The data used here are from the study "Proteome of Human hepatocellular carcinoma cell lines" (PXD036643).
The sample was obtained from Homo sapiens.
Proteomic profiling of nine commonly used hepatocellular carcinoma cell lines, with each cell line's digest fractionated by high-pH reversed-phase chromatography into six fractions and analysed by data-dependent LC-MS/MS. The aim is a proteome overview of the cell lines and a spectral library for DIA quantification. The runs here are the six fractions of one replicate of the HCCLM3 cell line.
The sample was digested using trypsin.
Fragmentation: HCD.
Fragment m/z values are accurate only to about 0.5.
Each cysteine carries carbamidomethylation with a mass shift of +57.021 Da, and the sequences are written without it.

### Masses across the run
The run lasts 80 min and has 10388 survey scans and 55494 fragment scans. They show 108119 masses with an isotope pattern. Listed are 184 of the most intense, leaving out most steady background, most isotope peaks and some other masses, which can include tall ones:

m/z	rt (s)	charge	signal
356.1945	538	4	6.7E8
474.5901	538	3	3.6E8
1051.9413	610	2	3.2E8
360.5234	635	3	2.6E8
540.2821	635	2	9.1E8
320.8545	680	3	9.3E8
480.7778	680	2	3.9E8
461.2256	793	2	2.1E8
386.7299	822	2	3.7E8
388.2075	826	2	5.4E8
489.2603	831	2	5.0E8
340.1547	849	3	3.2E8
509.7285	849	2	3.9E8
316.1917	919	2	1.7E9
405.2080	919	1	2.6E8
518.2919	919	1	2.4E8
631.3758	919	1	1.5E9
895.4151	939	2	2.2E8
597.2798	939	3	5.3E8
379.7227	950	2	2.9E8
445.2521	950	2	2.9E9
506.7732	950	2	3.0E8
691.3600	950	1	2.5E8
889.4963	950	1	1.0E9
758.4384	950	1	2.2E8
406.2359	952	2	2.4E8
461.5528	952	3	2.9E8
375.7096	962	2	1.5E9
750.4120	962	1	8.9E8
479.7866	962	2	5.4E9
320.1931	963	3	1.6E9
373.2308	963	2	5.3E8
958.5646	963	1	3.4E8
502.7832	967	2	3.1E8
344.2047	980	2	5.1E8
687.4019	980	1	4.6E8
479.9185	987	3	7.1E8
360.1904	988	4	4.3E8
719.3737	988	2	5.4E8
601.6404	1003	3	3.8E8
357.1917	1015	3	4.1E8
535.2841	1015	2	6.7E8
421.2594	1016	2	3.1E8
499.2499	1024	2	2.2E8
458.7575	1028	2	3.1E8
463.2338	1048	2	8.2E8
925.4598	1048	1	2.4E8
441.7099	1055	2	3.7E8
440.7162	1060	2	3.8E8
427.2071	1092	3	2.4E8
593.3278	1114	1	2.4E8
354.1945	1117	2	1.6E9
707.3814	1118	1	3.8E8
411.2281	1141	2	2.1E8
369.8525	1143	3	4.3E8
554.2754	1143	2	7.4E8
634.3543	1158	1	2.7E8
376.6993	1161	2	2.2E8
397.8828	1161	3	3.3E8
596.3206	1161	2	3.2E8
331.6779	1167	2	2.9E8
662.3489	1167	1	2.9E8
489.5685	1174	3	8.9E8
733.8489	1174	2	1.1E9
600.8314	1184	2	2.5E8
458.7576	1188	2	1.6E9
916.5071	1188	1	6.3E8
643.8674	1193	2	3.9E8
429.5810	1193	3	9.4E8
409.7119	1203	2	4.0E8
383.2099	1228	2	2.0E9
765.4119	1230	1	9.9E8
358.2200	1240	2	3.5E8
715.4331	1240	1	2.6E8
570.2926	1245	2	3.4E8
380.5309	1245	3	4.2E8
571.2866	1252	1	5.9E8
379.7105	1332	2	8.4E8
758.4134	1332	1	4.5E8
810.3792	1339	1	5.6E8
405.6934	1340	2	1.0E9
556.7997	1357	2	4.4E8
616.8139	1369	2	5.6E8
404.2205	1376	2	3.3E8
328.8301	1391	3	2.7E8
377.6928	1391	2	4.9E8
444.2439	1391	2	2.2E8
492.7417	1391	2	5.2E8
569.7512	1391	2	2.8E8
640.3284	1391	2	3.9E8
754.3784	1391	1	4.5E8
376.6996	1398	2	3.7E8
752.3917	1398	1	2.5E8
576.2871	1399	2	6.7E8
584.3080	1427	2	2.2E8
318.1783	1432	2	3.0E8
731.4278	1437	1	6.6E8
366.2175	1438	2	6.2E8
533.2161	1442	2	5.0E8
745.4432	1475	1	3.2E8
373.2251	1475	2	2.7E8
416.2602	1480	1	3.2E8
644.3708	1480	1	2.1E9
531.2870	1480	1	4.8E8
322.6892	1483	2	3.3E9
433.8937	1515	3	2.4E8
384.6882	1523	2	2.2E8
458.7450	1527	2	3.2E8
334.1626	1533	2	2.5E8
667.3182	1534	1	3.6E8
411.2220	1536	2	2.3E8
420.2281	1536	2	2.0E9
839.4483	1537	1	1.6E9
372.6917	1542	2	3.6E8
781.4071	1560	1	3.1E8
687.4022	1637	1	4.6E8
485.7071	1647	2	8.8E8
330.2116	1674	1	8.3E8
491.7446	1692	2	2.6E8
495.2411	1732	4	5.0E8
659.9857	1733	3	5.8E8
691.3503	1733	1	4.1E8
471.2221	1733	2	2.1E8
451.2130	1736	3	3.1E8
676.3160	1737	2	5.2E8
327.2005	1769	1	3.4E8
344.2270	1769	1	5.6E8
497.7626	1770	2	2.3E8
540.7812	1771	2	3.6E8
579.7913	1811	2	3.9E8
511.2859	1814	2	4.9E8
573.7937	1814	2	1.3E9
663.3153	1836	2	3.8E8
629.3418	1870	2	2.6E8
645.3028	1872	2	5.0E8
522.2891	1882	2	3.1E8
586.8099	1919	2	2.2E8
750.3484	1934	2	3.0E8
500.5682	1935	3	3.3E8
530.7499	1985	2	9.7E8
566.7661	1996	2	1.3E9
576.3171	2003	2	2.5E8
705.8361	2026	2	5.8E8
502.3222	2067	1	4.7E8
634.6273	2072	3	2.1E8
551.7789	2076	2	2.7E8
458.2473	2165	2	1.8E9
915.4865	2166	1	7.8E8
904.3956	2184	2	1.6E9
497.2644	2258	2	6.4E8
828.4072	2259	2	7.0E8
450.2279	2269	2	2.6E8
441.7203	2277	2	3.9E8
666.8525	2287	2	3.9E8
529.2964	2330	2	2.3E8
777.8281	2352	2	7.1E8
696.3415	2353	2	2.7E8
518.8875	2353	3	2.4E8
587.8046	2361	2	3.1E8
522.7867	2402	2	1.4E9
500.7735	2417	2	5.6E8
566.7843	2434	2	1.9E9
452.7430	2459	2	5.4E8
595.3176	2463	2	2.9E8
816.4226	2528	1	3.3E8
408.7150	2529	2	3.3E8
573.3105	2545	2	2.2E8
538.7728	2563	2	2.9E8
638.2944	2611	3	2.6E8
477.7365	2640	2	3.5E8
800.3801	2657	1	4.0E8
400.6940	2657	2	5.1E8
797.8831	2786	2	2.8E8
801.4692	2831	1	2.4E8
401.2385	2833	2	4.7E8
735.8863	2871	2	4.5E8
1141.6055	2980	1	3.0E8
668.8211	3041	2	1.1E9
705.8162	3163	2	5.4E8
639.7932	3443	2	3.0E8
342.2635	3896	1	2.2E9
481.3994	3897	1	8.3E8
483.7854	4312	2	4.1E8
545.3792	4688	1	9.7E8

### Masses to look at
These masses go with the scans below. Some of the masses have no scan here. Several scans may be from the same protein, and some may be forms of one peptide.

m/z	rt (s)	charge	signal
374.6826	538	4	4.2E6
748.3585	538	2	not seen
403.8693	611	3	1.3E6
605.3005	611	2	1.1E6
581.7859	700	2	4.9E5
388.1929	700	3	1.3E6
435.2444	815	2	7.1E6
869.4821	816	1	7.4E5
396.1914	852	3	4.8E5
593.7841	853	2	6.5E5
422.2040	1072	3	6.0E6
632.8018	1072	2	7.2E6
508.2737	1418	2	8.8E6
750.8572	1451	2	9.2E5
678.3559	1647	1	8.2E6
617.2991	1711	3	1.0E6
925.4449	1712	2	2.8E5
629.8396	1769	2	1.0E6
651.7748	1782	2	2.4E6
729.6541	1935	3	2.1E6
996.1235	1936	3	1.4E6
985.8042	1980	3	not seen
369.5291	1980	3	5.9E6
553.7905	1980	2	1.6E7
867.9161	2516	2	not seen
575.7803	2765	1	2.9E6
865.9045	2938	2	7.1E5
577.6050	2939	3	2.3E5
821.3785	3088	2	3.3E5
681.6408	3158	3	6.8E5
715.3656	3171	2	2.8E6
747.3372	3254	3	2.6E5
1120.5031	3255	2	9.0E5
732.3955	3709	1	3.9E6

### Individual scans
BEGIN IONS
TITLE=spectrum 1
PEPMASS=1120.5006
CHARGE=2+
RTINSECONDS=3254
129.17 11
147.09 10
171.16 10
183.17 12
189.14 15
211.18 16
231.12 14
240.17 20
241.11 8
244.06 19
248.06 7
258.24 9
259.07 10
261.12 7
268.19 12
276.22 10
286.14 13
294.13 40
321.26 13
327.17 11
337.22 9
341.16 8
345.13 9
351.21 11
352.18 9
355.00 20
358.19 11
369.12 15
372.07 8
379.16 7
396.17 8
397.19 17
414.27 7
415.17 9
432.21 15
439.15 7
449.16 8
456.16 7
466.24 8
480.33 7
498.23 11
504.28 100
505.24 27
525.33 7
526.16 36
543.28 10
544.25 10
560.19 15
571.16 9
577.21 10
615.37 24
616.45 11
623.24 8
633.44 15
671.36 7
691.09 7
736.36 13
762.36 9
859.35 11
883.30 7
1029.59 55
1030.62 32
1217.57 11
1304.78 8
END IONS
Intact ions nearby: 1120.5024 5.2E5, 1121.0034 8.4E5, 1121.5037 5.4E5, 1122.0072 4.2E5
Proposed sequence: STDQQESCSSTPGLEEPLFK, almost certain
What each peak is:
129.17: y1-H2O
147.09: y1
171.16: b2-H2O
189.14: b2
276.22: y2-H2O or a3
286.14: b3-H2O
294.13: y2
414.27: b4-H2O
415.17: b4-NH3
432.21: b4
504.28: y4
505.24: y4 M+1
543.28: b5-NH3
560.19: b5
615.37: y5-H2O
616.45: y5-H2O M+1
633.44: y5
671.36: b6-H2O
762.36: y6
1029.59: y9
1030.62: y9 M+1
1217.57: y11
1304.78: y12

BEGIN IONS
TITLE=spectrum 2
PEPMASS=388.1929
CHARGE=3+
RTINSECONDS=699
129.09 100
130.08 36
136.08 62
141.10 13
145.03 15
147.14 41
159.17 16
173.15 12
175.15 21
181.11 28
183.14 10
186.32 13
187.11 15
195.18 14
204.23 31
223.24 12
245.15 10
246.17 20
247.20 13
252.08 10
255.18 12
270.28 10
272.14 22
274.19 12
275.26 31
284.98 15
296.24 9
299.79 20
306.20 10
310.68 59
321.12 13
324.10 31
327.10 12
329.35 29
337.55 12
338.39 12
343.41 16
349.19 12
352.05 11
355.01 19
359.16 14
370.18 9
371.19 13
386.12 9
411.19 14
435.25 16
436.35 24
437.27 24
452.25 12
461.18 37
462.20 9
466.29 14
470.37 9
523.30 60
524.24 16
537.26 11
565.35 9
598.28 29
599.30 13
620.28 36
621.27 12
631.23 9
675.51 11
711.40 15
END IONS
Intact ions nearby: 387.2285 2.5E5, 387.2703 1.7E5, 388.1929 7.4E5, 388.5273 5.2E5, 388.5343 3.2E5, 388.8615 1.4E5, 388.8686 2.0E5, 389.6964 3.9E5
Proposed sequence: KYCLHGEAGK, almost certain
What each peak is:
129.09: y1-H2O
136.08: immonium Y
147.14: y1
204.23: y2
275.26: y3
299.79: y6^2
352.05: b5^2
452.25: b3
461.18: y5
462.20: y5 M+1
565.35: b4
598.28: y6
599.30: y6 M+1
711.40: y7

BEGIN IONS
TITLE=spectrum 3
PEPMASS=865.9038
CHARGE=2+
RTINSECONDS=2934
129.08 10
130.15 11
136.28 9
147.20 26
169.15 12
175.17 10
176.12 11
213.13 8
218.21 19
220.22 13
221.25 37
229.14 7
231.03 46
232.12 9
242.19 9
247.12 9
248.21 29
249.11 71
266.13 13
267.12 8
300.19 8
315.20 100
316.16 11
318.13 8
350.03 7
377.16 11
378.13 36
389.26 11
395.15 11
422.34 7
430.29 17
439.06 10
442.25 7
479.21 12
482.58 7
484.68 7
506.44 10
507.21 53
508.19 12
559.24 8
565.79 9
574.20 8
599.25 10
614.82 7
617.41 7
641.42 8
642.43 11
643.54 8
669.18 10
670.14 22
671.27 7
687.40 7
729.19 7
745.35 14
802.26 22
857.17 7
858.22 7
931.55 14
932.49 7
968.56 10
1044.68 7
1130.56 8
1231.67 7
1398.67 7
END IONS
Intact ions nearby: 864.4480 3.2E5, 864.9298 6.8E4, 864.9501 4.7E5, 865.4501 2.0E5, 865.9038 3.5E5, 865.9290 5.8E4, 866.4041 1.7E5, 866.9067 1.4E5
Proposed sequence: QHEEYIADMALDPAK, almost certain
What each peak is:
129.08: y1-H2O
130.15: y1-NH3
136.28: immonium Y
147.20: y1
218.21: y2
248.21: b2-H2O
249.11: b2-NH3
266.13: b2
315.20: y3
377.16: b3-H2O
378.13: b3-NH3
395.15: b3
430.29: y4
507.21: b4-NH3
508.19: b4-NH3 M+1
559.24: b9^2
669.18: y12^2 or b5-H2O
670.14: b5-NH3
671.27: b5-NH3 M+1
687.40: b5
745.35: y7
857.17: p-H2O^2
931.55: y9
932.49: y9 M+1
1044.68: y10
1398.67: b12-H2O

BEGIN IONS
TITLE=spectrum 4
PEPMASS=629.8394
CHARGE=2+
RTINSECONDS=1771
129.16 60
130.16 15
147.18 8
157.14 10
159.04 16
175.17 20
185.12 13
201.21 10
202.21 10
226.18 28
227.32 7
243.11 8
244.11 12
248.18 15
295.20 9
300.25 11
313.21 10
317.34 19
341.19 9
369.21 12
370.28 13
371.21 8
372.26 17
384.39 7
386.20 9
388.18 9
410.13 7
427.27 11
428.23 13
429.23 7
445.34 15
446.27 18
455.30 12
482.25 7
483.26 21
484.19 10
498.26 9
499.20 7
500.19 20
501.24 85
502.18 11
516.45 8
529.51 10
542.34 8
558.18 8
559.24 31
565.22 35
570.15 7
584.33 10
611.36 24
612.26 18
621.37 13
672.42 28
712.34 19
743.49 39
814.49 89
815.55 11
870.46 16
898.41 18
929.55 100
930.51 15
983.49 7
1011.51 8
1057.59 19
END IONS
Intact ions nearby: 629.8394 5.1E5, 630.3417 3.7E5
Proposed sequence: SNKDAALLEAAR, almost certain
What each peak is:
157.14: y1-H2O
175.17: y1
185.12: b2-NH3
300.25: y3-NH3
313.21: b3-NH3
317.34: y3
372.26: y7^2
427.27: b4-H2O
428.23: b4-NH3 or y4-H2O
445.34: b4
446.27: y4
498.26: b5-H2O
529.51: y10^2
542.34: y5-NH3
559.24: y5
570.15: b6-NH3
672.42: y6
743.49: y7
814.49: y8
815.55: y8 M+1
929.55: y9
930.51: y9 M+1
1057.59: y10

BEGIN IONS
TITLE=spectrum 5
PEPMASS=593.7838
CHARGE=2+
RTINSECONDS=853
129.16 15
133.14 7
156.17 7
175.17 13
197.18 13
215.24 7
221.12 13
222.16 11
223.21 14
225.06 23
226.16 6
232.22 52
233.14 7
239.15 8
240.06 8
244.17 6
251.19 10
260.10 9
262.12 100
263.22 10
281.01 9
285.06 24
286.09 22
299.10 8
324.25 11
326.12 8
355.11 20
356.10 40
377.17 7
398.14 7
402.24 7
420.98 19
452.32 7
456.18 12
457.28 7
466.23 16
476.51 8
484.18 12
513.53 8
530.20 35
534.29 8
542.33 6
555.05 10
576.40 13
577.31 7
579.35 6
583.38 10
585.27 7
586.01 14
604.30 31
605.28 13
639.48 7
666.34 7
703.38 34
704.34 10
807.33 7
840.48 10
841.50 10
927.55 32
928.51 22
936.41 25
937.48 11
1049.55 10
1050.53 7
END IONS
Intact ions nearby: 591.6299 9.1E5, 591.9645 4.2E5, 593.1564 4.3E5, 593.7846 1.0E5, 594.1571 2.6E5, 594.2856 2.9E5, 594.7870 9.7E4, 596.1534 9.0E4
Proposed sequence: CVSHVQVDSR, almost certain
What each peak is:
133.14: a1
175.17: y1
232.22: a2
244.17: y2-H2O
260.10: b2
262.12: y2
356.10: b6^2
377.17: y3
420.98: y7^2
456.18: a4
466.23: b4-H2O
484.18: b4
583.38: b5
604.30: y5
605.28: y5 M+1
703.38: y6
704.34: y6 M+1
840.48: y7
927.55: y8
928.51: y8 M+1

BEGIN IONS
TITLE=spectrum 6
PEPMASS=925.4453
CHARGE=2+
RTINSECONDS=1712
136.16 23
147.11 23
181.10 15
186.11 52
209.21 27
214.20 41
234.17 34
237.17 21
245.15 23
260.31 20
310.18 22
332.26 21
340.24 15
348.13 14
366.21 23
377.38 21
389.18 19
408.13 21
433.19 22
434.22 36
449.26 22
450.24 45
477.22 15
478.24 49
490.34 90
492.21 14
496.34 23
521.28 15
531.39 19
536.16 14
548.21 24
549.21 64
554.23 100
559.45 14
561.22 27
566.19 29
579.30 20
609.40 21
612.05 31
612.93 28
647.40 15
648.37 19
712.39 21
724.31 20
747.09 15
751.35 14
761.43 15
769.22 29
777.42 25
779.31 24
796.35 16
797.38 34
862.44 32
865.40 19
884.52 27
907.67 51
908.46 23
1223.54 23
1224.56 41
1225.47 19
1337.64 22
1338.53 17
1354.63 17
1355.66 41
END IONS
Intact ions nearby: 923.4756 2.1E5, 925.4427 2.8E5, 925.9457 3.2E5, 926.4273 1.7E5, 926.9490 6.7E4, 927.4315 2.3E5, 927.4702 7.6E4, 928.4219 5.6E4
Proposed sequence: QTQHAVEGDCDIHVLK, almost certain
What each peak is:
147.11: y1
260.31: y2
340.24: b3-H2O
477.22: b4-H2O
478.24: b4-NH3 or y4-H2O
496.34: y4
548.21: b5-H2O
549.21: b5-NH3
566.19: b5
609.40: y5
647.40: b6-H2O
648.37: b6-NH3
724.31: y6
747.09: y13^2
777.42: b7-NH3
884.52: y7
1223.54: b11-H2O
1337.64: b12-NH3 or y12-H2O
1354.63: b12
1355.66: y12

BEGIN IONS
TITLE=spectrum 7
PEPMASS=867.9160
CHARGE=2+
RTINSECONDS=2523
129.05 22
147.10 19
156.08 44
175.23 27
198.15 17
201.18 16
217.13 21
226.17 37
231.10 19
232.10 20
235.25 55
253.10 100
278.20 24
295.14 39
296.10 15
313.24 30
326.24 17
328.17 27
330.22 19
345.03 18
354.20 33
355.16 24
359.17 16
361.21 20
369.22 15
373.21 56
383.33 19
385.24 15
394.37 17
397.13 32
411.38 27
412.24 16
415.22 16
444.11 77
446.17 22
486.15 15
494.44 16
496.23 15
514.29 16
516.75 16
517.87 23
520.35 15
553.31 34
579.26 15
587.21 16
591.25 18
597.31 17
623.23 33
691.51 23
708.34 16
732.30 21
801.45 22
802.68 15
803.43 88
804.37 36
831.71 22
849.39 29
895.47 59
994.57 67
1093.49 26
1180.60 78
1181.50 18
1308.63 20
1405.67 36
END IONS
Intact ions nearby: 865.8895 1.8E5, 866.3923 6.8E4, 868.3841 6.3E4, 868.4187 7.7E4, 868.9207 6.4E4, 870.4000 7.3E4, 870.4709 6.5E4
Proposed sequence: TDLPQSVVYQNEEGR, almost certain
What each peak is:
175.23: y1
217.13: b2
232.10: y2
330.22: b3
361.21: y3
587.21: y5-NH3
732.30: y6
895.47: y7
994.57: y8
1093.49: y9
1180.60: y10
1181.50: y10 M+1
1308.63: y11
1405.67: y12

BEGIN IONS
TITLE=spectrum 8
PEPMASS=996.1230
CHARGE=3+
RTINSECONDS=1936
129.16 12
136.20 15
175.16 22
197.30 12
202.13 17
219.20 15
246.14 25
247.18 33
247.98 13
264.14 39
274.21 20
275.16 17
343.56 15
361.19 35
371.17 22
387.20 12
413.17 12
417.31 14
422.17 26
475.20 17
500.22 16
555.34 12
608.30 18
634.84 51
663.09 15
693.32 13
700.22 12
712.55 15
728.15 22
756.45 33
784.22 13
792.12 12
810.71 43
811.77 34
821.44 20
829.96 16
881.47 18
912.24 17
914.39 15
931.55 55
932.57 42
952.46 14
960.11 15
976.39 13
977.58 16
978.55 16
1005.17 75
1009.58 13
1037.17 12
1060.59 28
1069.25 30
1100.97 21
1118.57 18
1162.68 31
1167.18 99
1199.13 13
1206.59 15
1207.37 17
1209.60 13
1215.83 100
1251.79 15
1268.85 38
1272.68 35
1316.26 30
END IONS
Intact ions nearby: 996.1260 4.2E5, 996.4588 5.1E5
Proposed sequence: QYSNPPVQGEVM(ox)EGADNQGAGEQGRPVR, highly likely
What each peak is:
136.20: immonium Y
175.16: y1
247.18: b4^2
264.14: a2
274.21: y2
361.19: b3-H2O
371.17: y3
475.20: b4-H2O
634.84: y12^2
712.55: y6
728.15: y14^2
756.45: y15^2
881.47: y8-NH3
914.39: b8
1009.58: b19^2 or y10-NH3
1037.17: y20^2
1100.97: y21^2
1199.13: y23^2
1251.79: y12-NH3
1268.85: y12

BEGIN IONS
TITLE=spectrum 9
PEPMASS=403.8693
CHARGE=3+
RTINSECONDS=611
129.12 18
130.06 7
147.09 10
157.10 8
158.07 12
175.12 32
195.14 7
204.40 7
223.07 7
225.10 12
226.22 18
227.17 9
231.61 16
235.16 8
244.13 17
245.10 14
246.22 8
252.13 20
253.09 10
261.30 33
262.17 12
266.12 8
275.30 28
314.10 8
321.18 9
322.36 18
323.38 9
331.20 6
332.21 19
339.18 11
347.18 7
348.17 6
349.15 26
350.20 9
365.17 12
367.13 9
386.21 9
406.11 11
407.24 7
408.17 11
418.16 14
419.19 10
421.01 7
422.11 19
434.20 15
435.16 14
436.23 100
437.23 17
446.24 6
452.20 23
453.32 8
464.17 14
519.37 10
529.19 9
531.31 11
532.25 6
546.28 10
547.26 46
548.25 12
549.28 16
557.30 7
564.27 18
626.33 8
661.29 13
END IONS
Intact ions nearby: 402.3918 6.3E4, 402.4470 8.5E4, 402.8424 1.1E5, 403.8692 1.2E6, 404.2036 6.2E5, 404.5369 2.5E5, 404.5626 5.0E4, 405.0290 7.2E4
Proposed sequence: LNHSPPQSSSR, almost certain
What each peak is:
157.10: y1-H2O
158.07: y1-NH3
175.12: y1
244.13: y2-H2O
262.17: y2
266.12: b5-H2O^2
275.30: b5^2
347.18: b3-H2O
349.15: y3
365.17: b3
418.16: y4-H2O
434.20: b4-H2O
436.23: y4
437.23: y4 M+1
452.20: b4
453.32: b4 M+1
531.31: b5-H2O
547.26: y5-NH3
548.25: y5-NH3 M+1
549.28: b5
564.27: y5
661.29: y6

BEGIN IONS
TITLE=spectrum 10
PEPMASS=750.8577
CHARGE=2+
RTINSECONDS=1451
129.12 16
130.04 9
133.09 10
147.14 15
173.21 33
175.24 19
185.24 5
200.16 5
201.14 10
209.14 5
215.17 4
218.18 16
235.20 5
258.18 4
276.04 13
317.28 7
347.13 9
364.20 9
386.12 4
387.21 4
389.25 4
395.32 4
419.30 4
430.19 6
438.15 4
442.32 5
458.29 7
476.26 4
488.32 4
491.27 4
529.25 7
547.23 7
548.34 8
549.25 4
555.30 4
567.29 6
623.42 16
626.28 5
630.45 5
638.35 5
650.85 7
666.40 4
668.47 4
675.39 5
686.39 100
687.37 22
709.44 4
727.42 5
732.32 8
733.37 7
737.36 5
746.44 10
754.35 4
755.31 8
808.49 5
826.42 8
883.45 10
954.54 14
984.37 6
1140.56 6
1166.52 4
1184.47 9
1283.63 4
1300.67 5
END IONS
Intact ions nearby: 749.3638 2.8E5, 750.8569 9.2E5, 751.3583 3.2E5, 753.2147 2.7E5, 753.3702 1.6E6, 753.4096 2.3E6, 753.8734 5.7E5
Proposed sequence: SLCDAAHAQTEVAK, almost certain
What each peak is:
129.12: y1-H2O
147.14: y1
173.21: a2
200.16: y2-H2O
201.14: b2
218.18: y2
317.28: y3
442.32: y8^2
458.29: b4-H2O
476.26: b4
529.25: b5-H2O
547.23: b5
650.85: y12^2
675.39: y6
727.42: a7
737.36: b7-H2O
746.44: y7
755.31: b7
808.49: b8-H2O
826.42: b8
883.45: y8
954.54: y9
1140.56: y11
1166.52: b11-H2O
1184.47: b11
1300.67: y12

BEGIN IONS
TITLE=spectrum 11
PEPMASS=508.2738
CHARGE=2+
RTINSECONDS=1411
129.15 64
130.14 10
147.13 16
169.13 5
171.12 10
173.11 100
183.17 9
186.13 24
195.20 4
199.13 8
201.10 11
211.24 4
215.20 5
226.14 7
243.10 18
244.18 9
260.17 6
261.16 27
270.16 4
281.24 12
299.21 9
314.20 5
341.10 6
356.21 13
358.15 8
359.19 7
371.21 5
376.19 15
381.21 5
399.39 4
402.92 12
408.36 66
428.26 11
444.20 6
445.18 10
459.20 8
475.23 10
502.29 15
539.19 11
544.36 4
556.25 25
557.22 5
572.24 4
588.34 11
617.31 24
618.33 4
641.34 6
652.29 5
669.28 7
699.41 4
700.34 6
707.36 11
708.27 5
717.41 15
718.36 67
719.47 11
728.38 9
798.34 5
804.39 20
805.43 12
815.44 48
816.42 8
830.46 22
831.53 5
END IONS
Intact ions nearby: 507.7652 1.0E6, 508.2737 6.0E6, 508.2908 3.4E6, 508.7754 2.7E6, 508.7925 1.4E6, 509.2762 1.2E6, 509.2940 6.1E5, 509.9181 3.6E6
Proposed sequence: SIPTDNQIK, highly likely
What each peak is:
129.15: y1-H2O
147.13: y1
173.11: a2
183.17: b2-H2O
201.10: b2
260.17: y2
270.16: a3
381.21: b4-H2O
408.36: y7^2
502.29: y4
617.31: y5
618.33: y5 M+1
700.34: y6-H2O
718.36: y6
719.47: y6 M+1
728.38: a7
798.34: y7-NH3
815.44: y7
816.42: y7 M+1

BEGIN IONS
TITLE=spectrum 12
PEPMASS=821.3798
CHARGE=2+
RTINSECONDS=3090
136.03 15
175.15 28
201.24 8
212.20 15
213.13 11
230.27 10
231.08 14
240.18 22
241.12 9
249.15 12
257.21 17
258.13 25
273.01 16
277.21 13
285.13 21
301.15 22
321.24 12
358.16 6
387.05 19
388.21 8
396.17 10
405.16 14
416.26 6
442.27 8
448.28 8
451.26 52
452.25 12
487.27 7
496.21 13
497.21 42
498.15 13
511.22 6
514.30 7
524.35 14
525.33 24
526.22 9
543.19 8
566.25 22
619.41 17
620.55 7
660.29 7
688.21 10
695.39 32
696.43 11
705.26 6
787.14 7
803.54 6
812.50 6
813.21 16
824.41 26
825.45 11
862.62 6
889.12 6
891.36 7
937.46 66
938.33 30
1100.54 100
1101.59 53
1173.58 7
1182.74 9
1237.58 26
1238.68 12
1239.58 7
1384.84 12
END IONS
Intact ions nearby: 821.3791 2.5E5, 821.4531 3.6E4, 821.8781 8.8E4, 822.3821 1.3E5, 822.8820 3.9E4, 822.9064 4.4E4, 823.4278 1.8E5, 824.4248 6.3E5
Proposed sequence: QEFHYIEEDLYR, almost certain
What each peak is:
136.03: immonium Y
175.15: y1
230.27: a2
240.18: b2-H2O
258.13: b2
321.24: y2-NH3
387.05: b3-H2O
405.16: b3
451.26: y3
452.25: y3 M+1
514.30: a4
524.35: b4-H2O
525.33: b4-NH3
526.22: b4-NH3 M+1
566.25: y4
619.41: y9^2
688.21: b5-NH3
695.39: y5
696.43: y5 M+1
705.26: b5
812.50: p-H2O^2
824.41: y6
825.45: y6 M+1
937.46: y7
938.33: y7 M+1
1100.54: y8
1101.59: y8 M+1
1173.58: b9-H2O
1237.58: y9
1238.68: y9 M+1

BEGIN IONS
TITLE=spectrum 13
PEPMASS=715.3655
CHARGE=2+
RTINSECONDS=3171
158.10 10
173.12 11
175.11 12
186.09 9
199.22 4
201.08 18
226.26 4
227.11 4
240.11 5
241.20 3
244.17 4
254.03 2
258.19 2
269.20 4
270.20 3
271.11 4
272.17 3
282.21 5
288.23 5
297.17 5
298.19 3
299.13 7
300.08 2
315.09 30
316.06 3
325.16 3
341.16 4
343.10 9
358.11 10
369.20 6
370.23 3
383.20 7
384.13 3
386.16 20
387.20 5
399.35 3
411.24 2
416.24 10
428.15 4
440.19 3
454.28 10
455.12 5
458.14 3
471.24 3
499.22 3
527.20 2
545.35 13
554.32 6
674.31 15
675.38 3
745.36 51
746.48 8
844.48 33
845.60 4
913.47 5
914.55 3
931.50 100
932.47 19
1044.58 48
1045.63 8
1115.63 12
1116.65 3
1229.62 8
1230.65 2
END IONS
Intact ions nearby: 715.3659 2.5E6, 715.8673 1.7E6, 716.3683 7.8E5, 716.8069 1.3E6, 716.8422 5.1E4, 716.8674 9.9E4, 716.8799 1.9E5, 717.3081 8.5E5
Proposed sequence: AENALSVAEEQIR, almost certain
What each peak is:
158.10: y1-NH3
173.12: a2
175.11: y1
201.08: b2
271.11: y2-NH3
288.23: y2
297.17: b3-H2O
315.09: b3
358.11: a4
369.20: b4-NH3
386.16: b4
387.20: b4 M+1
416.24: y3
471.24: a5
499.22: b5
527.20: y4-H2O
545.35: y4
674.31: y5
675.38: y5 M+1
745.36: y6
746.48: y6 M+1
844.48: y7
845.60: y7 M+1
913.47: y8-H2O
914.55: y8-H2O M+1
931.50: y8
932.47: y8 M+1
1044.58: y9
1045.63: y9 M+1
1115.63: y10
1116.65: y10 M+1
1229.62: y11
1230.65: y11 M+1

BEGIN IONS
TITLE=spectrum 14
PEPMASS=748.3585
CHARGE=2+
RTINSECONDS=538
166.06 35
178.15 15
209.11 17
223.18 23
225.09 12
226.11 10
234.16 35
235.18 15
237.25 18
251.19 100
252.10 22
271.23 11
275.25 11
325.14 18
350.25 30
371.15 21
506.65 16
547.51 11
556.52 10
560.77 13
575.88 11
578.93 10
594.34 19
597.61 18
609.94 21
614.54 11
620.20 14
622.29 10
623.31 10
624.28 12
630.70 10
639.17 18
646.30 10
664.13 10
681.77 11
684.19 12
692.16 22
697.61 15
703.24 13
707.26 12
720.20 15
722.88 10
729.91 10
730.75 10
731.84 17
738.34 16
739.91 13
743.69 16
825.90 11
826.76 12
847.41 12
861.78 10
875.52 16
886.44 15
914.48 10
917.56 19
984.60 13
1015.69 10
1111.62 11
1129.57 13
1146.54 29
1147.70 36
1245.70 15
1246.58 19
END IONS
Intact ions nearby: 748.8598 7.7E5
Proposed sequence: LHVNDASHNHHSK, almost certain
What each peak is:
223.18: a2
234.16: y2
251.19: b2
350.25: b3
371.15: y3
622.29: y5
917.56: y8
1146.54: y10
1245.70: y11

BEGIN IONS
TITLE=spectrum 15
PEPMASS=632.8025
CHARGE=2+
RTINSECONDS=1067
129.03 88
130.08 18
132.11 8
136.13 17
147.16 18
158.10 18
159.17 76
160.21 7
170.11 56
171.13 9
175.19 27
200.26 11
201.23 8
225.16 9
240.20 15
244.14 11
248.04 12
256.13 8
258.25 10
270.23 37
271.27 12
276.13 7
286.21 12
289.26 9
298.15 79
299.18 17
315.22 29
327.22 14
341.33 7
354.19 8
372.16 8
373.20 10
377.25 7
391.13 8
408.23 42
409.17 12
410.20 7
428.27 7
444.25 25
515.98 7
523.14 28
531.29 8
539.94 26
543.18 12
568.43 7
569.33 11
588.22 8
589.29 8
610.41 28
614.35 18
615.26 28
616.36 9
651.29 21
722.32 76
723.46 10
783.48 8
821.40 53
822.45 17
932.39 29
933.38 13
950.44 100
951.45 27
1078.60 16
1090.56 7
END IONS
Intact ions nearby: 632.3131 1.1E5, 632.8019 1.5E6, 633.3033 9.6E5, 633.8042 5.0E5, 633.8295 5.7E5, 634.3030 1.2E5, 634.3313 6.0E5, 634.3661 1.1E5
Proposed sequence: WKEVAQDCTK, almost certain
What each peak is:
129.03: y1-H2O
147.16: y1
248.04: y2
298.15: b2-NH3
315.22: b2
391.13: y3-NH3
408.23: y3
409.17: y3 M+1
444.25: b3
523.14: y4
539.94: y9^2
543.18: b4
614.35: b5
651.29: y5
722.32: y6
723.46: y6 M+1
821.40: y7
822.45: y7 M+1
932.39: y8-H2O
950.44: y8
951.45: y8 M+1
1078.60: y9
1090.56: a9

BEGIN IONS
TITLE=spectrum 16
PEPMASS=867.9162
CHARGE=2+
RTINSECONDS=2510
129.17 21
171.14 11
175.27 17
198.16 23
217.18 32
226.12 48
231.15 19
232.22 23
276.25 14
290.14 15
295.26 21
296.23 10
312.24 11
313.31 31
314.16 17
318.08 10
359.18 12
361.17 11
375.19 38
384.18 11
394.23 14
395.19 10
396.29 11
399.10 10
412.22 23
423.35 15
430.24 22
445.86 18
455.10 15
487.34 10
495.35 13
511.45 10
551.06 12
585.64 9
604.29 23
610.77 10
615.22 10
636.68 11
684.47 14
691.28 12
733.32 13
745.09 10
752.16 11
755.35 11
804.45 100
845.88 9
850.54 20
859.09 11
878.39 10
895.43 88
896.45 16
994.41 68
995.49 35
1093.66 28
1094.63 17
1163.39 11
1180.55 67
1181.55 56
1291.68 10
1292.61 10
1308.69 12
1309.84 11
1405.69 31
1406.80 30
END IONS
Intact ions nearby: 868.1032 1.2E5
The same precursor as scan 7 and at about the same time. Shared peaks include that scan's y2, y3, y7, y8, y9, y10, y11 and y12.
Proposed sequence: TDLPQSVVYQNEEGR, almost certain
What each peak is:
175.27: y1
217.18: b2
232.22: y2
312.24: b3-H2O
361.17: y3
604.29: y5
859.09: p-H2O^2
878.39: y7-NH3
895.43: y7
896.45: y7 M+1
994.41: y8
995.49: y8 M+1
1093.66: y9
1094.63: y9 M+1
1180.55: y10
1181.55: y10 M+1
1308.69: y11
1309.84: y11 M+1
1405.69: y12
1406.80: y12 M+1

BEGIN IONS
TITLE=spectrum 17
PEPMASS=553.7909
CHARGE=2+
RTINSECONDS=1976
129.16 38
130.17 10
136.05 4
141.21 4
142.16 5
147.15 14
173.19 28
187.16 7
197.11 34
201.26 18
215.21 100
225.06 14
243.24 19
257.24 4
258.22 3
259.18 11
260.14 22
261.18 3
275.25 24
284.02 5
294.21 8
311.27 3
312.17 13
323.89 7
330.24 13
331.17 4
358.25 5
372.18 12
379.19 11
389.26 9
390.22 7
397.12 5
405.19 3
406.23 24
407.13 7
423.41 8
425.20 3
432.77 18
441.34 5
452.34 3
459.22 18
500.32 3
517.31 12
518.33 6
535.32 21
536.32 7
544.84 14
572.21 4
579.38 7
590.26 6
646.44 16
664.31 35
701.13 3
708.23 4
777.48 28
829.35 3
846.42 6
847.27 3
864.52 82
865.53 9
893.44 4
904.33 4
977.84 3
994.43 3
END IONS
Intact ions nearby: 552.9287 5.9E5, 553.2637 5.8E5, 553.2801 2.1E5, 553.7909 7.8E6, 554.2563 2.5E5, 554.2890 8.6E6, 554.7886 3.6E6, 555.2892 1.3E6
Proposed sequence: EISLEEMKK, almost certain
What each peak is:
129.16: y1-H2O
147.15: y1
215.21: a2
225.06: b2-H2O
243.24: b2
257.24: y2-H2O
259.18: y4-H2O^2
275.25: y2
312.17: b3-H2O
330.24: b3
389.26: y3-NH3 or y6^2
406.23: y3
407.13: y3 M+1
425.20: b4-H2O
432.77: y7^2
517.31: y4-H2O
535.32: y4
536.32: y4 M+1
544.84: p-H2O^2
572.21: b5
646.44: y5-H2O
664.31: y5
777.48: y6
846.42: y7-H2O
847.27: y7-H2O M+1
864.52: y7
865.53: y7 M+1

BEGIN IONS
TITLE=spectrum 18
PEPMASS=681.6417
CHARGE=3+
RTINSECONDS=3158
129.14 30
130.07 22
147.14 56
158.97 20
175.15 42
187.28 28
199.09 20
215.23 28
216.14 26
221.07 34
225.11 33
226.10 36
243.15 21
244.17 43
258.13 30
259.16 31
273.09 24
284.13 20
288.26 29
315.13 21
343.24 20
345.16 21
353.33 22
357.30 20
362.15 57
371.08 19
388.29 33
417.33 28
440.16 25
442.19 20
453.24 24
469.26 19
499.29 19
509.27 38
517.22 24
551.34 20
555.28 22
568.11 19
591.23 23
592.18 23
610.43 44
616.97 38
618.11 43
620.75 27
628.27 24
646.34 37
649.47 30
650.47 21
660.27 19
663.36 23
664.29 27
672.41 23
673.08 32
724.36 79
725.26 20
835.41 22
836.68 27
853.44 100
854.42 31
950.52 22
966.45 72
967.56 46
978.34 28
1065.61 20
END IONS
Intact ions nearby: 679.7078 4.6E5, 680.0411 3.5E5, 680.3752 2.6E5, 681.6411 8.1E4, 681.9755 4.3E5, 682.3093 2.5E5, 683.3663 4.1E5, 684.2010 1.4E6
Proposed sequence: SSSAEESGQDVLENTFSQK, almost certain
What each peak is:
129.14: y1-H2O
147.14: y1
175.15: b2
258.13: y2-NH3
315.13: b4-H2O
345.16: y3-NH3
362.15: y3
509.27: y4
591.23: b6
610.43: y5
660.27: b7-H2O or b13^2
724.36: y6
725.26: y6 M+1
853.44: y7
854.42: y7 M+1
966.45: y8
967.56: y8 M+1
978.34: b10
1065.61: y9

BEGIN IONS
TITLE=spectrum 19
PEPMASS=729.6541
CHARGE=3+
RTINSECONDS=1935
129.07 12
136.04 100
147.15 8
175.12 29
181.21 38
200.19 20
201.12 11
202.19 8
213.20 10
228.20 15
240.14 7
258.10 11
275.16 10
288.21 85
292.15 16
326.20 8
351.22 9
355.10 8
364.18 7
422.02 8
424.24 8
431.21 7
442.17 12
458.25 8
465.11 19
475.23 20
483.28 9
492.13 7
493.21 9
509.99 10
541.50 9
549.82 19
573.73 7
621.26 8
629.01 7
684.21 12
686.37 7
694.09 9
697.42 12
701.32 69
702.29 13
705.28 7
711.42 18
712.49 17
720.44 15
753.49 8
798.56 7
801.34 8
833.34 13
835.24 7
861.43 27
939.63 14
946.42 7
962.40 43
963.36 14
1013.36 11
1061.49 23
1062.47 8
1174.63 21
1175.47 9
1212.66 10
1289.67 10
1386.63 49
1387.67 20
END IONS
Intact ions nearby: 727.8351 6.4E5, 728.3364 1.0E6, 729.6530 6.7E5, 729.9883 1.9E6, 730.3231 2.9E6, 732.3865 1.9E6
Proposed sequence: YQQEDHPDIVTCPEHYR, almost certain
What each peak is:
136.04: immonium Y
175.12: y1
275.16: b2-NH3 or b4^2
292.15: b2
351.22: y5^2
431.21: y6^2
458.25: y3-NH3
475.23: y3
684.21: y5-NH3
694.09: y11^2
701.32: y5
702.29: y5 M+1
753.49: y12-H2O^2
801.34: b6
861.43: y6
939.63: y15-H2O^2
962.40: y7
963.36: y7 M+1
1013.36: b8
1061.49: y8
1062.47: y8 M+1
1174.63: y9
1175.47: y9 M+1
1289.67: y10
1386.63: y11
1387.67: y11 M+1

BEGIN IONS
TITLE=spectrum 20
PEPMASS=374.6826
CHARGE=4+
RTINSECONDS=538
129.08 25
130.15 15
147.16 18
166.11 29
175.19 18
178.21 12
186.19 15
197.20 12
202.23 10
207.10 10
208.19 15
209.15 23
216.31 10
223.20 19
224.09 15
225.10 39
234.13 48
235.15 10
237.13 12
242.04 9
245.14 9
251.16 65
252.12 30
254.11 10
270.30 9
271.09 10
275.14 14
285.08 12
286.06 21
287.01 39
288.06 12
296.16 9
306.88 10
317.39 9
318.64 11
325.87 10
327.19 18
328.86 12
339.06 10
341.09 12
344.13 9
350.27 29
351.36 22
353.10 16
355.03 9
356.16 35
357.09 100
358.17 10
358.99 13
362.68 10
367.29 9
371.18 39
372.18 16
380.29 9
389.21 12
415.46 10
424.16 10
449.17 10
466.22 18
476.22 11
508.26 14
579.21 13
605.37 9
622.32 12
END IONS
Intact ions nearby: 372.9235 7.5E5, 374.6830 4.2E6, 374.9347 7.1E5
Same neutral mass as scan 14, at another charge and at about the same time. Recurring here: that scan's b2, b3, y2, y3 and y5.
Proposed sequence: LHVNDASHNHHSK, almost certain
What each peak is:
129.08: y1-H2O
147.16: y1
223.20: a2
234.13: y2
251.16: b2
325.87: b6^2
350.27: b3
371.18: y3
380.29: y6^2
508.26: y4
579.21: b5
622.32: y5

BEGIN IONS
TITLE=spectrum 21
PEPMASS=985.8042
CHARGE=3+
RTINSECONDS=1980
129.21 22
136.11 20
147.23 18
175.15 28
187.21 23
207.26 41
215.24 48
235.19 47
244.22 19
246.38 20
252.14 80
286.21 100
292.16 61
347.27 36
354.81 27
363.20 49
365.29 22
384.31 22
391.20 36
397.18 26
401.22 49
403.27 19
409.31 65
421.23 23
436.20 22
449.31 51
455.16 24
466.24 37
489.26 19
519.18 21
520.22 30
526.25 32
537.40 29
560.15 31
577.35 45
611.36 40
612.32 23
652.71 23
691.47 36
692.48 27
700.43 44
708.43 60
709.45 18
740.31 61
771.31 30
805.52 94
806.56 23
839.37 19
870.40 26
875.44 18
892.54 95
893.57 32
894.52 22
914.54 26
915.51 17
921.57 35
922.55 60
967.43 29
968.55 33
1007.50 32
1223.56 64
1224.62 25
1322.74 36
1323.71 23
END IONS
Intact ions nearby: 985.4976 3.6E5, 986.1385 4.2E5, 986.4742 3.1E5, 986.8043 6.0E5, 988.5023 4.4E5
Proposed sequence: HNIAGTTHSGAEKDVDVSEDSPPPLPER, highly likely
What each peak is:
175.15: y1
252.14: b2
354.81: y6^2
365.29: b3
401.22: y3
403.27: y7^2
436.20: b4
611.36: y5
708.43: y6
709.45: y6 M+1
805.52: y7
806.56: y7 M+1
875.44: y8-NH3
892.54: y8
893.57: y8 M+1
1007.50: y9
1223.56: y11
1224.62: y11 M+1
1322.74: y12
1323.71: y12 M+1

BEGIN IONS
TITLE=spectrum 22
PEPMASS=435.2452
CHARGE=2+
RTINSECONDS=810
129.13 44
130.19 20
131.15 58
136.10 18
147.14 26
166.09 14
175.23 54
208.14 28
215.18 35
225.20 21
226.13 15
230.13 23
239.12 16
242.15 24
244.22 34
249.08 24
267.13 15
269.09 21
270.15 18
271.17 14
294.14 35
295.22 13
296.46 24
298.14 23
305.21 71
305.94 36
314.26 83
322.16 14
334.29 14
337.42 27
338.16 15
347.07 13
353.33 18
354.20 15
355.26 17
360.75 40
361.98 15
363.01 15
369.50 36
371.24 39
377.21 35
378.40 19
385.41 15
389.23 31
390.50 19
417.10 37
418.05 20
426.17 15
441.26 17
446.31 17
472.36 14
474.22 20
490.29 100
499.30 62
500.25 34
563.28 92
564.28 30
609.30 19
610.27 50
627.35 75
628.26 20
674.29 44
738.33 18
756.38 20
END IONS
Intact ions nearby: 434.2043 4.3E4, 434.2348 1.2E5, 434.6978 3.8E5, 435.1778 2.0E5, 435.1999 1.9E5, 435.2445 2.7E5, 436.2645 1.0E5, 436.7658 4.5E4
Proposed sequence: LKEQHSK, highly likely
What each peak is:
129.13: y1-H2O
147.14: y1
225.20: b2-NH3
242.15: b2
371.24: y3 or b3
426.17: p-H2O^2
499.30: y4
756.38: y6

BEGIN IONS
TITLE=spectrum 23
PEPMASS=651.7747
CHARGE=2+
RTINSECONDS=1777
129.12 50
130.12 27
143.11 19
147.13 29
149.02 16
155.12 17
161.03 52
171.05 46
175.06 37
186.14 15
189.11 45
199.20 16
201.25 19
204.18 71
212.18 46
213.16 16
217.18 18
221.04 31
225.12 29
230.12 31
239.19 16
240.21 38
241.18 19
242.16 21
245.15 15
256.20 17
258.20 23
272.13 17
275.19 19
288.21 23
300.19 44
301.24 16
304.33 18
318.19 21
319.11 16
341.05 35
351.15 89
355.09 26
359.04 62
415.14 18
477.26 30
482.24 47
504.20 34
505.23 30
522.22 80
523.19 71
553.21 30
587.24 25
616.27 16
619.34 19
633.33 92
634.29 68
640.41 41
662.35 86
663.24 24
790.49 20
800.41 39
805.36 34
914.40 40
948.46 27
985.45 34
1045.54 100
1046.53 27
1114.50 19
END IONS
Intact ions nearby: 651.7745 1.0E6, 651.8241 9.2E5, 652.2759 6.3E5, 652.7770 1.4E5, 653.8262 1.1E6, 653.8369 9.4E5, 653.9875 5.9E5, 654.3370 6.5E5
Proposed sequence: TSEANCSAMFGK, almost certain
What each peak is:
129.12: y1-H2O
147.13: y1
161.03: a2
171.05: b2-H2O
186.14: y2-H2O
189.11: b2
204.18: y2
300.19: b3-H2O
318.19: b3
351.15: y3
482.24: y4
553.21: y5
640.41: y6
800.41: y7
914.40: y8
985.45: y9
1114.50: y10

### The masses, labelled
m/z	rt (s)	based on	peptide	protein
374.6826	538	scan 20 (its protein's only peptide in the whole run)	LHVNDASHNHHSK	CCNT2 (rests on one peptide)
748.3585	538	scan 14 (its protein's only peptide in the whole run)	LHVNDASHNHHSK	CCNT2 (rests on one peptide)
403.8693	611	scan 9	LNHSPPQSSSR	RBM26
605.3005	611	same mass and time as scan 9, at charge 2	LNHSPPQSSSR	RBM26
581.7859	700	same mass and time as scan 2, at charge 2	KYCLHGEAGK	PDS5A
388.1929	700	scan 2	KYCLHGEAGK	PDS5A
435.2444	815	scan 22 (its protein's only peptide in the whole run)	LKEQHSK	FGFR1OP2 (rests on one peptide)
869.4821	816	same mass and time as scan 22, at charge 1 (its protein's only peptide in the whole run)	LKEQHSK	FGFR1OP2 (rests on one peptide)
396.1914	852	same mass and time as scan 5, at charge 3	CVSHVQVDSR	TDRD3
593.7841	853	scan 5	CVSHVQVDSR	TDRD3
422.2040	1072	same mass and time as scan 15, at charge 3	WKEVAQDCTK	TOMM70
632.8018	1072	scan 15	WKEVAQDCTK	TOMM70
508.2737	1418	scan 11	SIPTDNQIK	-
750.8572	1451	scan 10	SLCDAAHAQTEVAK	TOMM70
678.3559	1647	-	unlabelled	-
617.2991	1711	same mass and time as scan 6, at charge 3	QTQHAVEGDCDIHVLK	AHSG of Bos taurus, a contaminant
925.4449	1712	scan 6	QTQHAVEGDCDIHVLK	AHSG of Bos taurus, a contaminant
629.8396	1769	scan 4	SNKDAALLEAAR	CLPB
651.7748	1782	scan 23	TSEANCSAMFGK	PDS5A
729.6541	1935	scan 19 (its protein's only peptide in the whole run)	YQQEDHPDIVTCPEHYR	TRIM59 (or a close relative) (rests on one peptide)
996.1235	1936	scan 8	QYSNPPVQGEVM(ox)EGADNQGAGEQGRPVR	YBX1
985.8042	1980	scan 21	HNIAGTTHSGAEKDVDVSEDSPPPLPER	PTPN12
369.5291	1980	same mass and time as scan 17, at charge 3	EISLEEMKK	DMD
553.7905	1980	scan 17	EISLEEMKK	DMD
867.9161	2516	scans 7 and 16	TDLPQSVVYQNEEGR	CEP192
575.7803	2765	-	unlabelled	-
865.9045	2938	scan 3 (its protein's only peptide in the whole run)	QHEEYIADMALDPAK	WDR55 (rests on one peptide)
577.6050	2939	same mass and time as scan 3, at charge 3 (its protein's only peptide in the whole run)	QHEEYIADMALDPAK	WDR55 (rests on one peptide)
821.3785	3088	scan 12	QEFHYIEEDLYR	GOLGA5
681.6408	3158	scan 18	SSSAEESGQDVLENTFSQK	GOLGB1
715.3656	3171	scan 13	AENALSVAEEQIR	GOLGB1
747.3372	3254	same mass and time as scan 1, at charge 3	STDQQESCSSTPGLEEPLFK	GOLGB1
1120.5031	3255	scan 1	STDQQESCSSTPGLEEPLFK	GOLGB1
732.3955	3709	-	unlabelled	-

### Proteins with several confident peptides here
- Scans 1, 13 and 18: 3 peptides of Golgin subfamily B member 1 (GOLGB1, Q14789). These scans cover residues 537-555, 1250-1269 and 3167-3179 of its 3259 residues.
- Scans 2 and 23: 2 peptides of Sister chromatid cohesion protein PDS5 homolog A (PDS5A, Q29RF7). These scans cover residues 428-437 and 527-538 of its 1337 residues.
- Scans 10 and 15: 2 peptides of Mitochondrial import receptor subunit TOM70 (TOMM70, O94826). These scans cover residues 169-178 and 586-599 of its 608 residues.